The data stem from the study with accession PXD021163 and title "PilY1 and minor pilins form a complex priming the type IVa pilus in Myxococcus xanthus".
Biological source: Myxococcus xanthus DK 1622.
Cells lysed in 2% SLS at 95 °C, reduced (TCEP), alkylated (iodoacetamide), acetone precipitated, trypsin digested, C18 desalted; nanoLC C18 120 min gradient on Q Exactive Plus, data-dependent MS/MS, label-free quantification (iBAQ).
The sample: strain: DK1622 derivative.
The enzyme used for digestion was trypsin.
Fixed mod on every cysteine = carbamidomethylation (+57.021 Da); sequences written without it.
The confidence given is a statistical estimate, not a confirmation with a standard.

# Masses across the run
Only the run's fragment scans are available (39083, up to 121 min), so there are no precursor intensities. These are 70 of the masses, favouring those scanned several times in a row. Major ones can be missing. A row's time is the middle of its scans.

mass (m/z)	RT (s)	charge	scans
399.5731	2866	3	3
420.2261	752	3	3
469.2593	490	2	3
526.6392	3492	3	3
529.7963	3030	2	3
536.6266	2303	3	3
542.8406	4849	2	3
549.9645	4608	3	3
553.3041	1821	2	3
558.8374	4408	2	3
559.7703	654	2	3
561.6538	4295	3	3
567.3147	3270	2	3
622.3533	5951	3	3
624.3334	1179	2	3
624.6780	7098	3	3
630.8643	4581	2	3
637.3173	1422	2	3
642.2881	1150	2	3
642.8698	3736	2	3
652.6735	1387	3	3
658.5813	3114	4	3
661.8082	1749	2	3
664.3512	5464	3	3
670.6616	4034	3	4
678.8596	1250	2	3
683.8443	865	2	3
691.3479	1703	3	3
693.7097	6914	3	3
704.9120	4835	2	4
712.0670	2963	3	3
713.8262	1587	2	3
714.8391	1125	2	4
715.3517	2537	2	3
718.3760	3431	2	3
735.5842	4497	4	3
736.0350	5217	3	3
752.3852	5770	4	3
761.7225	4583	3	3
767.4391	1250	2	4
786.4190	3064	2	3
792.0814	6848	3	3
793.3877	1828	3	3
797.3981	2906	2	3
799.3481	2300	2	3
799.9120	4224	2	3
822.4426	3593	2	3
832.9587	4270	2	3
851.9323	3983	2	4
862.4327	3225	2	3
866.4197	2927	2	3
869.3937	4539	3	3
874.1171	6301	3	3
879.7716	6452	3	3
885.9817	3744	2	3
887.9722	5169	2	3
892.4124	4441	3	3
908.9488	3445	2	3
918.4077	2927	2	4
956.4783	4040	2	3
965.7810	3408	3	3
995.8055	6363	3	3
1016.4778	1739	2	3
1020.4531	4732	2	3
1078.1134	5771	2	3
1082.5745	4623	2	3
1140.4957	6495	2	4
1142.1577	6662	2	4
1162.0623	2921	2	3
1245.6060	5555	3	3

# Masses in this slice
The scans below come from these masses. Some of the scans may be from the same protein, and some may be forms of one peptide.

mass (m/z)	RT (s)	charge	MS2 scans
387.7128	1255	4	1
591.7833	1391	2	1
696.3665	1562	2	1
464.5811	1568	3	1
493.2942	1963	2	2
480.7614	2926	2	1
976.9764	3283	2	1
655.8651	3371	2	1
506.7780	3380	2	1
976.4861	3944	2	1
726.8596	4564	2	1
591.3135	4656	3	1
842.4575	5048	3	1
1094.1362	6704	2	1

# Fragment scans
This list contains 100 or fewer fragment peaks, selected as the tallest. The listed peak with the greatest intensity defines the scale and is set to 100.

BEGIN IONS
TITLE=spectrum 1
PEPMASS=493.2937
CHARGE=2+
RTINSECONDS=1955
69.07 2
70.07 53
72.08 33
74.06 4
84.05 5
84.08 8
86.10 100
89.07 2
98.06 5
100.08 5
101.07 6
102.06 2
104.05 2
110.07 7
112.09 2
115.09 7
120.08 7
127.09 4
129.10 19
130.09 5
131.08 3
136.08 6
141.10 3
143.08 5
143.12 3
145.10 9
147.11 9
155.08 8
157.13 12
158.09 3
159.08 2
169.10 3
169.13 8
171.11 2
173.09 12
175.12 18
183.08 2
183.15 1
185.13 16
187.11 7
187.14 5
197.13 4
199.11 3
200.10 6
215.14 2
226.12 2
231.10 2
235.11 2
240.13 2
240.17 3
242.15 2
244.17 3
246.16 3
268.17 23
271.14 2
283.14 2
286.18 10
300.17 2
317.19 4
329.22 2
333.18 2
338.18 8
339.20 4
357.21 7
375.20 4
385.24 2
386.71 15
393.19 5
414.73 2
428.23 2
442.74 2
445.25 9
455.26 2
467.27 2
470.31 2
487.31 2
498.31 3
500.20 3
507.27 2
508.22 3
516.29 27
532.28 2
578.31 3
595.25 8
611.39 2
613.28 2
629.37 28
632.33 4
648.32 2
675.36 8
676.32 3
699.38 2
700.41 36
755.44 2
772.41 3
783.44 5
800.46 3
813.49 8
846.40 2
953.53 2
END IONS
Identified fragments:
86.10 → imm. L/I
700.41 → y7
629.37 → y6
516.29 → y5
268.17 → b3-H2O
175.12 → y1
185.13 → internal IA
173.09 → b2
157.13 → internal IA-CO
286.18 → b3
145.10 → a2
445.25 → y4
155.08 → b2-H2O
813.49 → y8
357.21 → b4
115.09 → internal AA-CO
101.07 → imm. Q
200.10 → internal AQ
187.14 → internal TI-CO
143.08 → internal AA
84.05 → imm. Q-NH3
317.19 → y3
74.06 → imm. T
339.20 → b4-H2O
197.13 → internal TI-H2O
158.09 → y1-NH3
246.16 → y2
271.14 → internal AQA
215.14 → internal TI
112.09 → imm. R-NH3
300.17 → y3-NH3
428.23 → y4-NH3
329.22 → a4
Putative peptide: ATIALAQAAR - confident
From: ATPase, AAA family (MXAN_5666, Q1D0L9)

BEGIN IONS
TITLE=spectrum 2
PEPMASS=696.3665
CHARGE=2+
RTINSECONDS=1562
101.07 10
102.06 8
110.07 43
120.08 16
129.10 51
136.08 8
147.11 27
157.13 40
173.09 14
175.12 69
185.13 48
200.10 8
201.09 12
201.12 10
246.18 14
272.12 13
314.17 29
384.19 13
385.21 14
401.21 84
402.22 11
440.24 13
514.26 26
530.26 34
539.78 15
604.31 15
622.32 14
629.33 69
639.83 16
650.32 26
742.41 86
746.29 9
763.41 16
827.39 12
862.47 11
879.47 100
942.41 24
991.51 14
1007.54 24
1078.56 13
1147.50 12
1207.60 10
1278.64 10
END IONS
Identified fragments:
879.47 → y7
742.41 → y6
401.21 → y3
629.33 → y5
175.12 → y1
185.13 → b2
110.07 → imm. H
157.13 → a2
530.26 → y4
314.17 → b3
650.32 → b6
763.41 → b7
639.83 → y11++
539.78 → y9++
604.31 → y10++
385.21 → b4
622.32 → a6
173.09 → internal AE-CO
1078.56 → y9
272.12 → internal AEA
384.19 → y3-NH3
440.24 → y7++
201.09 → internal AE
862.47 → b8
101.07 → imm. Q
1207.60 → y10
1278.64 → y11
200.10 → internal AQ
102.06 → imm. E
Putative peptide: IAEAQHLVEPER - confident
From: Adventurous gliding motility protein AgmK (agmK, Q1D2V1)

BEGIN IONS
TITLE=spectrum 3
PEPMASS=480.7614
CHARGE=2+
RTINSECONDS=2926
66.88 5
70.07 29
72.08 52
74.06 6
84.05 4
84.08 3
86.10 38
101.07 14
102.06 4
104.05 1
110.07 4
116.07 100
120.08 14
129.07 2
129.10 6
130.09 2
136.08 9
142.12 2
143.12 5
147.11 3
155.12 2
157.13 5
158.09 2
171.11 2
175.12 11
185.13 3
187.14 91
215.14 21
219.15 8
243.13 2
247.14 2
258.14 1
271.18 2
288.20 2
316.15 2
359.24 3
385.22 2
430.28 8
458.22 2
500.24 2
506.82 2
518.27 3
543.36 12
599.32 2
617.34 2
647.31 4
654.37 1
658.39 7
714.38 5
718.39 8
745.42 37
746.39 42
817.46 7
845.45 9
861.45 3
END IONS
Identified fragments:
116.07 → y1
72.08 → imm. V
746.39 → b6
70.07 → imm. P
215.14 → y2
120.08 → imm. F
845.45 → b7
219.15 → a2
718.39 → a6
817.46 → a7
714.38 → y6
84.05 → imm. E-H2O
102.06 → imm. E
861.45 → y7
518.27 → b4
500.24 → internal DRVE
247.14 → b2
617.34 → b5
385.22 → internal RVE
Putative peptide: VFDRVEVP - confident
From: ATPase, AAA family (MXAN_5666, Q1D0L9)
Likely interfering peptide: TLSDLAAIR, charge 2, m/z 480.28; its peaks: y1 175.12, y2 288.20, y3 359.24, y4 430.28, y5 543.36, y6 658.39, y7 745.42

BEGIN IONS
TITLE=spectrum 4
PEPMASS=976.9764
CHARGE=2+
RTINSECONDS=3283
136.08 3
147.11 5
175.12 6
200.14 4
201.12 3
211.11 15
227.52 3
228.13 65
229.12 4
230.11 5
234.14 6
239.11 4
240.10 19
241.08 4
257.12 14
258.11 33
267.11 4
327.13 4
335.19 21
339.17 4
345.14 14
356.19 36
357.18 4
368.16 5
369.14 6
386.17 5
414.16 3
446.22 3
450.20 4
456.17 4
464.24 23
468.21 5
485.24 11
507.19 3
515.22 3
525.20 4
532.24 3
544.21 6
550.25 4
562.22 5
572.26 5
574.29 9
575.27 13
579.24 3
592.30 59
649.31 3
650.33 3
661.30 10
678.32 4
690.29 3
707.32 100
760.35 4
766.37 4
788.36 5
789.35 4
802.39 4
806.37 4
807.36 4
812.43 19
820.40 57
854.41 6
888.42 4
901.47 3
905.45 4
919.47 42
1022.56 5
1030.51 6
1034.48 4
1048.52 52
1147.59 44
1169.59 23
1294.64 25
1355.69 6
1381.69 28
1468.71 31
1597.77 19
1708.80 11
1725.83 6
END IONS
Identified fragments:
707.32 → y6
228.13 → b2
592.30 → y5
820.40 → y7
1048.52 → y9
1147.59 → y10
919.47 → y8
356.19 → b3
258.11 → internal QE
1468.71 → y13
1381.69 → y12
1294.64 → y11
464.24 → y4
335.19 → y3
240.10 → internal QE-H2O
1597.77 → y14
211.11 → b2-NH3
345.14 → internal QES
257.12 → internal QQ
575.27 → y5-NH3
1708.80 → y15-NH3
485.24 → b4
234.14 → y2
1030.51 → y9-H2O
854.41 → y15-H2O++
1725.83 → y15
147.11 → y1
788.36 → b7-H2O
230.11 → internal QE-CO
368.16 → internal QQE-H2O
468.21 → b4-NH3
572.26 → b5
386.17 → internal QQE
327.13 → internal QES-H2O
905.45 → b8
229.12 → internal VE
339.17 → b3-NH3
802.39 → y7-H2O
806.37 → b7
888.42 → b8-NH3
200.14 → a2
789.35 → b7-NH3
1034.48 → b9
357.18 → internal LN(deam)Q
901.47 → y8-H2O
690.29 → y6-NH3
446.22 → y4-H2O
201.12 → internal VE-CO
Putative peptide: VQQESSFVEVLN(deam)QETSK - confident
From: ATPase, AAA family (MXAN_5666, Q1D0L9)

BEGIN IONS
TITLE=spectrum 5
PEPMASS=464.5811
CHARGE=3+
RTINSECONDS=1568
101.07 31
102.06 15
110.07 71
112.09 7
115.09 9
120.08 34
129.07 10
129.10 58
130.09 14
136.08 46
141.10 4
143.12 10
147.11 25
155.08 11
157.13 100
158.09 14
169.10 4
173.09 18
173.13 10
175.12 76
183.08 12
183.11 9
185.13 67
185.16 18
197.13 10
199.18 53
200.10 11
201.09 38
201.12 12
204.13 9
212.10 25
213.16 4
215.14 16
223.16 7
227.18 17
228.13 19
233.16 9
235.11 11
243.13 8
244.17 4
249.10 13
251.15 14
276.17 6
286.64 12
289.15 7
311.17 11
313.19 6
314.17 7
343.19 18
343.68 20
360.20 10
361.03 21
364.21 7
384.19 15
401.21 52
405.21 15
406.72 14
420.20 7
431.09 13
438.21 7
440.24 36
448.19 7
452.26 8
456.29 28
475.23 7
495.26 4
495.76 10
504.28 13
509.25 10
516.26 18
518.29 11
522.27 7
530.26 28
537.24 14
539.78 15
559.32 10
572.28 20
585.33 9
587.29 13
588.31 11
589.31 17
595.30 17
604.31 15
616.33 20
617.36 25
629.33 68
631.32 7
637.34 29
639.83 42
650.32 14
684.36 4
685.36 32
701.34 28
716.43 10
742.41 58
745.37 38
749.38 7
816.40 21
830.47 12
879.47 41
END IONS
Same neutral mass as scan 2, in a different charge state and at about the same time. Shared peaks include scan 2's y4, y5, y6, y7, y7++, y9++, y10++ and y11++.
Identified fragments:
157.13 → a2
175.12 → y1
110.07 → imm. H
629.33 → y5
185.13 → b2
742.41 → y6
401.21 → y3
639.83 → y11++
879.47 → y7
440.24 → y7++
101.07 → imm. Q
530.26 → y4
595.30 → y10-H2O++
539.78 → y9++
384.19 → y3-NH3
604.31 → y10++
102.06 → imm. E
650.32 → b6
158.09 → y1-NH3
631.32 → y11-NH3++
314.17 → b3
112.09 → imm. R-NH3
Putative peptide: IAEAQHLVEPER - confident
From: Adventurous gliding motility protein AgmK (agmK, Q1D2V1)
Likely interfering peptide: LAQVIETR, charge 2, m/z 465.27; its peaks: y2 276.17, b3 313.19, y3 405.21, y4 518.29, y5 617.36

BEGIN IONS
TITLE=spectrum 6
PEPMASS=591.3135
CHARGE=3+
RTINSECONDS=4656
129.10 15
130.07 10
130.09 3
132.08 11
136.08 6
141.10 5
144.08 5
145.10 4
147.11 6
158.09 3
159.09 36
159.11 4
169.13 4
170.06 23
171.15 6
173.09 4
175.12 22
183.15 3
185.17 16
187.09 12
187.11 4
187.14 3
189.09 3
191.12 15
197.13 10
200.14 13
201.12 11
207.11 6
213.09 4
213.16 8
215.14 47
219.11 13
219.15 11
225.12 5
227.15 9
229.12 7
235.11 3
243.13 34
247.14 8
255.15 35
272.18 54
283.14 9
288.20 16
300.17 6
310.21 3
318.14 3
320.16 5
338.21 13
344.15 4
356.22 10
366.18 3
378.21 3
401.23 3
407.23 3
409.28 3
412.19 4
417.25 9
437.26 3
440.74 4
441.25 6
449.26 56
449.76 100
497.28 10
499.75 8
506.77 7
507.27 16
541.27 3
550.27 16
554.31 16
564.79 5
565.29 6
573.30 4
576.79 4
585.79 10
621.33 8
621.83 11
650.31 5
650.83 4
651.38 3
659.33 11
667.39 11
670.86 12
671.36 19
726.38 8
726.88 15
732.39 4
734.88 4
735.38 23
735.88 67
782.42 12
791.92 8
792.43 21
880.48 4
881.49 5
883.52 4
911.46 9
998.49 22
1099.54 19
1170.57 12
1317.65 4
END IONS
Identified fragments:
215.14 → a2
243.13 → b2
175.12 → y1
998.49 → y8
1099.54 → y9
288.20 → y2
550.27 → y9++
554.31 → y4
338.21 → b3-H2O
1170.57 → y10
782.42 → y6
667.39 → y5
659.33 → y11++
585.79 → y10++
356.22 → b3
911.46 → y7
417.25 → y3
499.75 → y8++
225.12 → b2-H2O
320.16 → internal FAT
576.79 → y10-H2O++
1317.65 → y11
541.27 → y9-H2O++
366.18 → internal DLH
158.09 → y1-NH3
Putative peptide: ELLVFATSEDLHELR - confident
From: Adventurous gliding motility protein AgmK (agmK, Q1D2V1)

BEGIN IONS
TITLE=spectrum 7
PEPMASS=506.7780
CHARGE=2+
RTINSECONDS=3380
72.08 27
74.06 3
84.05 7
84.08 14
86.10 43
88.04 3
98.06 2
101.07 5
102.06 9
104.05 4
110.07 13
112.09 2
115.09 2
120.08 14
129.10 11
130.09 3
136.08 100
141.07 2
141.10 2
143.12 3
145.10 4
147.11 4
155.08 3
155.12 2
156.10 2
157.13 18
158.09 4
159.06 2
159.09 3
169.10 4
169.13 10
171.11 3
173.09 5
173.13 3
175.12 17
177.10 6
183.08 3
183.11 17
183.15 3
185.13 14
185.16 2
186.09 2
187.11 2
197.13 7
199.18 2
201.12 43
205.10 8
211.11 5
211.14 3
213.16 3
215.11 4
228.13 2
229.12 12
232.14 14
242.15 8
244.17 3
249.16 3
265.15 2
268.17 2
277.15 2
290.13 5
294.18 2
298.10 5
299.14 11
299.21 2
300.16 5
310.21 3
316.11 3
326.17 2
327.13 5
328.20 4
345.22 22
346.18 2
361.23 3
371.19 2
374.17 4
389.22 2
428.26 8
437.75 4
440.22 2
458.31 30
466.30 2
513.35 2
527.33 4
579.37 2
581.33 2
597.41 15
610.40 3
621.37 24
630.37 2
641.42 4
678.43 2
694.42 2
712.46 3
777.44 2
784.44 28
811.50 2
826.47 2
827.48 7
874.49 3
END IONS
Identified fragments:
136.08 → imm. Y
201.12 → a2
86.10 → imm. L/I
458.31 → y4
784.44 → y6
72.08 → imm. V
621.37 → y5
345.22 → y3
175.12 → y1
232.14 → y2
229.12 → b2
299.14 → internal YY-CO
102.06 → a1
84.05 → imm. E-H2O
327.13 → internal YY
211.11 → b2-H2O
374.17 → b3-H2O
215.11 → y2-NH3
158.09 → y1-NH3
328.20 → y3-NH3
249.16 → internal YL-CO
143.12 → internal LG-CO
171.11 → internal LG
277.15 → internal YL
440.22 → internal YYL
112.09 → imm. R-NH3
Putative peptide: EVYYLLGR - confident
From: Adventurous gliding motility protein AgmK (agmK, Q1D2V1)

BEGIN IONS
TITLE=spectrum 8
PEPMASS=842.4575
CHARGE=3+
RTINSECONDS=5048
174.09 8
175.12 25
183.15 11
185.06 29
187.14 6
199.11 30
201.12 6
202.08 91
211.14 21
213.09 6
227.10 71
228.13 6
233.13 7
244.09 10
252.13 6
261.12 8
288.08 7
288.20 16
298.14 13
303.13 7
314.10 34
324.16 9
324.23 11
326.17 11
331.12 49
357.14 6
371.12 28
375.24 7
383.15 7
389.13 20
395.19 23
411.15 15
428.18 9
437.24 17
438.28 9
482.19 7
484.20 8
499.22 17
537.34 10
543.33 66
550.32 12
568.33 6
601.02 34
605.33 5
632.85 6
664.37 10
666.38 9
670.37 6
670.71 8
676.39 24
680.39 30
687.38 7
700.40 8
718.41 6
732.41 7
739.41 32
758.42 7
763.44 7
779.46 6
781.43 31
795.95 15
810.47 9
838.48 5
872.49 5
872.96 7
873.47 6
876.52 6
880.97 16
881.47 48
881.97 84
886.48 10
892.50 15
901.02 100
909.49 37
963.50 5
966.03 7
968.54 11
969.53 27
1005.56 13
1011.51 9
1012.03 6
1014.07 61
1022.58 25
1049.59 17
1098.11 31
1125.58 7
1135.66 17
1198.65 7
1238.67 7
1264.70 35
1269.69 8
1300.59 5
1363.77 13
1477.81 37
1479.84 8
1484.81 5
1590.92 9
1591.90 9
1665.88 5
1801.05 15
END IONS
Identified fragments:
901.02 → y16++
202.08 → b2
227.10 → internal EP
543.33 → y5
1014.07 → y18++
331.12 → b3
1477.81 → y13
909.49 → y8
1264.70 → y11
314.10 → b3-NH3
739.41 → y13++
1098.11 → y20++
781.43 → y7
680.39 → y6
199.11 → internal EP-CO
185.06 → b2-NH3
175.12 → y1
1022.58 → y9
395.19 → internal EPAP
211.14 → internal PL
437.24 → internal PEPL
1135.66 → y10
1049.59 → y19++
499.22 → b5
288.20 → y2
795.95 → y14++
411.15 → b4-NH3
1801.05 → y16
892.50 → y16-NH3++
298.14 → internal EPA
1363.77 → y12
550.32 → internal PEPLI
183.15 → internal PL-CO
324.23 → internal PLI
537.34 → internal PLINV
664.37 → internal PEPLIN
244.09 → internal NE
324.16 → internal PEP
666.38 → internal PLINVE
428.18 → b4
174.09 → a2
375.24 → y3
482.19 → b5-NH3
303.13 → a3
732.41 → y20+++
228.13 → internal IN
201.12 → internal SL
632.85 → y11++
568.33 → y10++
605.33 → internal PAPEPL
Putative peptide: SNEPAPEPLINVELLQTHPASLR - probable
From: Adventurous gliding motility protein AgmK (agmK, Q1D2V1)

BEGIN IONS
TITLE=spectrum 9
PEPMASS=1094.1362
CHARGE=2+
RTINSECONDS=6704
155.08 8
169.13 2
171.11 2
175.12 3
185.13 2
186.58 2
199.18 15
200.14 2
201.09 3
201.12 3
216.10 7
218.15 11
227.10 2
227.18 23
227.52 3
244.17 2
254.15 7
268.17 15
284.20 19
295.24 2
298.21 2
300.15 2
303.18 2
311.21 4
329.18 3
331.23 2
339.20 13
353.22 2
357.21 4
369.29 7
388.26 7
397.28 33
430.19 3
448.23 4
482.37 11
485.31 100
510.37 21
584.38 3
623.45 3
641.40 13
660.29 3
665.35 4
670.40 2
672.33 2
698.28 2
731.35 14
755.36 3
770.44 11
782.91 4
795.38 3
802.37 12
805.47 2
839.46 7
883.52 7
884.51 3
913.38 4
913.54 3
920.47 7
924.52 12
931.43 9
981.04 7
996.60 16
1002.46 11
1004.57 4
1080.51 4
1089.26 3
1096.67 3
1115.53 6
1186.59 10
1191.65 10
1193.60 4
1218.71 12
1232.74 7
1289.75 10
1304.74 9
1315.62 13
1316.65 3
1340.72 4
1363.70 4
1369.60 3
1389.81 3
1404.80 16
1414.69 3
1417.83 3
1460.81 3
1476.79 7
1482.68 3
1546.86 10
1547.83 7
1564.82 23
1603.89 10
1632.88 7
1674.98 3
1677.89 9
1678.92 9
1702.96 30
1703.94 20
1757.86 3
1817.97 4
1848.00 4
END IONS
Identified fragments:
485.31 → y5
397.28 → b4
1702.96 → b16
1564.82 → y15
227.18 → b2
510.37 → b5
284.20 → internal LIG
996.60 → y10
1404.80 → y14
199.18 → a2
268.17 → internal PGL
339.20 → internal PGLA
641.40 → y7
924.52 → y18++
482.37 → a5
218.15 → y2
770.44 → y8
1289.75 → y13
1546.86 → b14
1603.89 → b15
1191.65 → b11
1677.89 → y16
1304.74 → b12
155.08 → internal PG
1232.74 → y12
981.04 → y19++
388.26 → y4
883.52 → y9
369.29 → a4
254.15 → internal GVP
839.46 → y16++
1848.00 → y18
782.91 → y15++
1417.83 → b13
201.12 → y2-NH3
584.38 → y6
623.45 → b6
185.13 → internal LA
200.14 → y2-H2O
331.23 → y3
171.11 → internal IG
300.15 → internal LEG
Putative peptide: ILIGLLCN(deam)GHVLLEGVPGLAK - confident
From: ATPase, AAA family (MXAN_5666, Q1D0L9)

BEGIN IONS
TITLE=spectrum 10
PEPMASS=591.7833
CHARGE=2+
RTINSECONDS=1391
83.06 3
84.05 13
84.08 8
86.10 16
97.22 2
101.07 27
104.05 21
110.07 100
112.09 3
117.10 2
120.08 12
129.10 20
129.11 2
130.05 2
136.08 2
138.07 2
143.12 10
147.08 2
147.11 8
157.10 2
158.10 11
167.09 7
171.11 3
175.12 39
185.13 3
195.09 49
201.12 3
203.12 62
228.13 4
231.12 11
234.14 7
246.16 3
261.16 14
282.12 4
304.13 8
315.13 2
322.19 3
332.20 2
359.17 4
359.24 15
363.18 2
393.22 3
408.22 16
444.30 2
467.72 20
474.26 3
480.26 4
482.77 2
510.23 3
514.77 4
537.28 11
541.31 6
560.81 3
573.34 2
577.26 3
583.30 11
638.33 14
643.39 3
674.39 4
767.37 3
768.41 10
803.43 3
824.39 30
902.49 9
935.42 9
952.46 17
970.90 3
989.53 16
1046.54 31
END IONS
Identified fragments:
203.12 → a2
175.12 → y1
824.39 → y8
101.07 → imm. Q
104.05 → imm. M
467.72 → y9-H2O++
952.46 → y9
638.33 → y6
84.05 → imm. E-H2O
120.08 → imm. F
537.28 → y5
231.12 → b2
935.42 → y9-NH3
480.26 → y4
359.17 → b3
322.19 → y2
767.37 → y7
112.09 → imm. R-NH3
393.22 → y3
315.13 → internal QGE
Putative peptide: MVQGETGSAFR - confident
From: Adventurous gliding motility protein AgmK (agmK, Q1D2V1)

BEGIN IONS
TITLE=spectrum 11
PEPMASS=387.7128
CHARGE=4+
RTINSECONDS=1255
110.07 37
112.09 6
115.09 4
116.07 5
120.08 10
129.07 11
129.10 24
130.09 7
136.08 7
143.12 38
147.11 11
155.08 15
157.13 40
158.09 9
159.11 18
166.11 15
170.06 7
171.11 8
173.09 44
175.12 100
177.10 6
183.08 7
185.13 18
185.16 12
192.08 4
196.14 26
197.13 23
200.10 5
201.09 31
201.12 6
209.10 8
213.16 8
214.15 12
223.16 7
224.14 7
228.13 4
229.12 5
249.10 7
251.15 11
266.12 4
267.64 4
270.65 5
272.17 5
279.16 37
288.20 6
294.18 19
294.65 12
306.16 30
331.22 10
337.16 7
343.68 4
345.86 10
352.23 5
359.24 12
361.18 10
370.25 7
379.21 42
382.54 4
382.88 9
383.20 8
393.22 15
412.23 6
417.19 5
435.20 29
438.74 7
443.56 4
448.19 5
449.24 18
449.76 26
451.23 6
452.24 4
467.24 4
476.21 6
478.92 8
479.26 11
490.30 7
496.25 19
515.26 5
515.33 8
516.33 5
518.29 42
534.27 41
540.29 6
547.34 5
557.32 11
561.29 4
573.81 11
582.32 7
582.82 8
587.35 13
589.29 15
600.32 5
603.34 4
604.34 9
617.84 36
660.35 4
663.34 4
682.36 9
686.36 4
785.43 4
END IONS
Against scan 5, the neutral mass is about 156.10 Da heavier. The peaks in common include scan 5's b2 and y1. Shifted by that mass, divided by the ion's charge: that scan's y3 to 557.32 (y4 here), y4 to 686.36 (y5 here), y5 to 785.43 (y6 here), y7++ to 518.29 (y8++ here), y9++ to 617.84 (y10++ here).
Identified fragments:
175.12 → y1
379.21 → internal QHL
518.29 → y8++
157.13 → a2
110.07 → imm. H
279.16 → y4++
617.84 → y10++
449.76 → y7++
185.13 → b2
393.22 → y6++
166.11 → y2++
557.32 → y4
573.81 → y9-NH3++
479.26 → y12+++ M+1
331.22 → y2
345.86 → y8+++
158.09 → y1-NH3
682.36 → y11++
478.92 → y12+++
582.82 → y9++ M+1
383.20 → internal PER
582.32 → y9++
337.16 → internal AQH
540.29 → y4-NH3
112.09 → imm. R-NH3
412.23 → y10+++
270.65 → y4-NH3++
343.68 → y5++
785.43 → y6
686.36 → y5
Putative peptide: IAEAQHLVEPERR - confident
From: Adventurous gliding motility protein AgmK (agmK, Q1D2V1)

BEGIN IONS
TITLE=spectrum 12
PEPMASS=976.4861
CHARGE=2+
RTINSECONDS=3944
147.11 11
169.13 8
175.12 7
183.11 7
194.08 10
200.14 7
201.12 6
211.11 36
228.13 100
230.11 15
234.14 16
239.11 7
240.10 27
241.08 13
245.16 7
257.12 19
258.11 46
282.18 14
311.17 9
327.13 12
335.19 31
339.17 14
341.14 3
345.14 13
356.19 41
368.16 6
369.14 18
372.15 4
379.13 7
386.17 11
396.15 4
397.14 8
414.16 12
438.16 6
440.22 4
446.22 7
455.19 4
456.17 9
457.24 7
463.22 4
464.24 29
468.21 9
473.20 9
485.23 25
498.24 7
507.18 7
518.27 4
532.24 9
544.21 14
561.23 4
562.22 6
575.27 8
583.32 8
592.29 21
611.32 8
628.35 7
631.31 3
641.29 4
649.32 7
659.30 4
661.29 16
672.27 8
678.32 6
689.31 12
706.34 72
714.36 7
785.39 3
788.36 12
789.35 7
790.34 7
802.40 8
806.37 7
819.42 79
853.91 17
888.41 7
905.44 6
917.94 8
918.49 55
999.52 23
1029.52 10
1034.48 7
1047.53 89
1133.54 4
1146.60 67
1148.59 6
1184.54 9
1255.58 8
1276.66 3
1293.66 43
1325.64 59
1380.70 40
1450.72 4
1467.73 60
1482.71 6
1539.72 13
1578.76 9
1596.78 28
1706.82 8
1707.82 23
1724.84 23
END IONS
Against scan 4, the neutral mass is about 0.98 Da lighter. The peaks in common include scan 4's b7, b8, b9, y1, y2, y3, y4 and y5. Shifted by that mass: that scan's y6 to 706.34, y7 to 819.42, y8 to 918.49, y9 to 1047.53, y10 to 1146.60.
Identified fragments:
228.13 → b2
1047.53 → y9
819.42 → y7
706.34 → y6
1146.60 → y10
1467.73 → y13
918.49 → y8
258.11 → internal QE
1293.66 → y11
356.19 → b3
1380.70 → y12
211.11 → b2-NH3
335.19 → y3
464.24 → y4
1596.78 → y14
240.10 → internal QE-H2O
485.23 → b4
1707.82 → y15-NH3
1724.84 → y15
592.29 → y5
257.12 → internal QQ
853.91 → y15-H2O++
234.14 → y2
230.11 → internal QE-CO
339.17 → b3-NH3
345.14 → internal QES
689.31 → y6-NH3
788.36 → b7-H2O
327.13 → internal QES-H2O
386.17 → internal QQE
147.11 → y1
1029.52 → y9-H2O
473.20 → internal QQES
468.21 → b4-NH3
1578.76 → y14-H2O
802.40 → y7-NH3
1706.82 → y15-H2O
575.27 → y5-NH3
917.94 → y16-H2O++
457.24 → a4
200.14 → a2
806.37 → b7
789.35 → b7-NH3
1034.48 → b9
446.22 → y4-H2O
888.41 → b8-NH3
905.44 → b8
368.16 → internal QQE-H2O
463.22 → internal SFVE
1450.72 → y13-NH3
641.29 → b6-H2O
659.30 → b6
372.15 → internal NQE
1133.54 → b10
631.31 → a6
Putative peptide: VQQESSFVEVLNQETSK - confident
From: ATPase, AAA family (MXAN_5666, Q1D0L9)

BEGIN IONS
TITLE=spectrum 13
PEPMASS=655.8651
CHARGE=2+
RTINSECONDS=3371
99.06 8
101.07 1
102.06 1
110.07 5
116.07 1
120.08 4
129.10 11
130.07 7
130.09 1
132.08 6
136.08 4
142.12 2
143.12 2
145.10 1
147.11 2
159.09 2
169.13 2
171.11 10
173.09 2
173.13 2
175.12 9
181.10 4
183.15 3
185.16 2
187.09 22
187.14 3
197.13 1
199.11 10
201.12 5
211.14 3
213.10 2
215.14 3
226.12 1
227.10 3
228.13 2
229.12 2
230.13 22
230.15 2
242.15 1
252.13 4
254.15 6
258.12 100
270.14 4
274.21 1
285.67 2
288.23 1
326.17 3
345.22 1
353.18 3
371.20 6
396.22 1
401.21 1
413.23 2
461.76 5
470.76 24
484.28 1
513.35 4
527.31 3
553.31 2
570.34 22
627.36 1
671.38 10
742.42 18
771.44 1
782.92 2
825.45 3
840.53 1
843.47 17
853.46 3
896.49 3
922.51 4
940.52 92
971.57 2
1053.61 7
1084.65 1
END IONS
Identified fragments:
258.12 → b2
940.52 → y9
470.76 → y9++
230.13 → a2
570.34 → y5
742.42 → y7
843.47 → y8
171.11 → internal AV
671.38 → y6
199.11 → internal PT
175.12 → y1
1053.61 → y10
461.76 → y9-H2O++
270.14 → internal PTA
252.13 → internal PTA-H2O
922.51 → y9-H2O
181.10 → internal PT-H2O
211.14 → internal LP
183.15 → internal LP-CO
527.31 → y10++
825.45 → y8-H2O
553.31 → y5-NH3
413.23 → y8-H2O++
173.09 → internal TA
159.09 → imm. W
143.12 → internal AV-CO
101.07 → imm. Q
226.12 → internal PQ
345.22 → y3
396.22 → internal PQAV
145.10 → internal TA-CO
Putative peptide: AWLPTATPQAVR - confident
From: Adventurous gliding motility protein AgmK (agmK, Q1D2V1)

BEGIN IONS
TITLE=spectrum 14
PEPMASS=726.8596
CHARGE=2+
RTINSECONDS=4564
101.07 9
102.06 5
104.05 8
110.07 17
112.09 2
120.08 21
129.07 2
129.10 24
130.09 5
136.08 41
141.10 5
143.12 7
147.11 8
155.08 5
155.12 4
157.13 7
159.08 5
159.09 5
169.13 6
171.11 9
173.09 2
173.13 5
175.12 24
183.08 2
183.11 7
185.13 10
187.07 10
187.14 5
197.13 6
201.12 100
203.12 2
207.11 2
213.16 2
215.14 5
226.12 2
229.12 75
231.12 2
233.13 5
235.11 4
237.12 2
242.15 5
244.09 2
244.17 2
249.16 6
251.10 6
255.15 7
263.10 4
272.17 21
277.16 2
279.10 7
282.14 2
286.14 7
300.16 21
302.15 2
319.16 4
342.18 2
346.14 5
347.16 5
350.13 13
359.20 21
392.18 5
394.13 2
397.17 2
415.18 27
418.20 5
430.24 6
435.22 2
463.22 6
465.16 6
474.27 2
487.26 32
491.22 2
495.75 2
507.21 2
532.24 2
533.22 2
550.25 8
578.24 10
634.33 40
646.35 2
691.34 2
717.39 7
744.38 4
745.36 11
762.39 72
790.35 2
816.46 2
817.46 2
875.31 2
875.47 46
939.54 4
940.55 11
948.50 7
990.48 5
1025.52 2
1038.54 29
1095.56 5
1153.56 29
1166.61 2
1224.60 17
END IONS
Identified fragments:
201.12 → a2
229.12 → b2
762.39 → y7
875.47 → y8
136.08 → imm. Y
634.33 → y6
487.26 → y5
1038.54 → y9
1153.56 → y10
415.18 → b4
175.12 → y1
300.16 → b3
120.08 → imm. F
272.17 → y2
359.20 → y3
1224.60 → y11
350.13 → internal ADY
745.36 → y7-NH3
578.24 → b5
187.07 → internal AD
185.13 → internal LA
101.07 → imm. Q
157.13 → internal LA-CO
255.15 → y2-NH3
279.10 → internal DY
430.24 → y4
249.16 → internal YI-CO
463.22 → internal LADY
251.10 → internal DY-CO
392.18 → internal DYI
159.08 → internal AS
242.15 → internal IQ
744.38 → y7-H2O
691.34 → b6
112.09 → imm. R-NH3
129.07 → internal GA
282.14 → b3-H2O
277.16 → internal YI
342.18 → y3-NH3
397.17 → b4-H2O
Putative peptide: DLADYIQFGASPR - confident
From: ATPase, AAA family (MXAN_5666, Q1D0L9)

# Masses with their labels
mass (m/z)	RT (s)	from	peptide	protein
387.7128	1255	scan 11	IAEAQHLVEPERR	agmK
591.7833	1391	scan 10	MVQGETGSAFR	agmK
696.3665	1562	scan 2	IAEAQHLVEPER	agmK
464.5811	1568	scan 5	IAEAQHLVEPER	agmK
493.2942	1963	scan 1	ATIALAQAAR	ATPase, AAA family (Q1D0L9)
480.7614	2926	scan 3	VFDRVEVP	ATPase, AAA family (Q1D0L9)
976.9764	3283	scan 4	VQQESSFVEVLN(deam)QETSK	ATPase, AAA family (Q1D0L9)
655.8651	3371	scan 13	AWLPTATPQAVR	agmK
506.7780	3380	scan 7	EVYYLLGR	agmK
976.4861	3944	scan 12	VQQESSFVEVLNQETSK	ATPase, AAA family (Q1D0L9)
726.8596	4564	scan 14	DLADYIQFGASPR	ATPase, AAA family (Q1D0L9)
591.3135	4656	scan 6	ELLVFATSEDLHELR	agmK
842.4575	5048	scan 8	SNEPAPEPLINVELLQTHPASLR	agmK
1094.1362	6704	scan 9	ILIGLLCN(deam)GHVLLEGVPGLAK	ATPase, AAA family (Q1D0L9)

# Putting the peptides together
- Scans 1, 3, 4, 9, 12 and 14: 5 peptides of ATPase, AAA family (MXAN_5666, Q1D0L9). These scans cover residues 12-28, 40-60, 252-274 and 322-329 of its 329 residues.
- Scans 2, 5, 6, 7, 8, 10, 11 and 13: 7 peptides of Adventurous gliding motility protein AgmK (agmK, Q1D2V1). These scans cover residues 3627-3649, 3662-3669, 3706-3718, 3738-3749, 3776-3786 and 3795-3809 of its 3822 residues.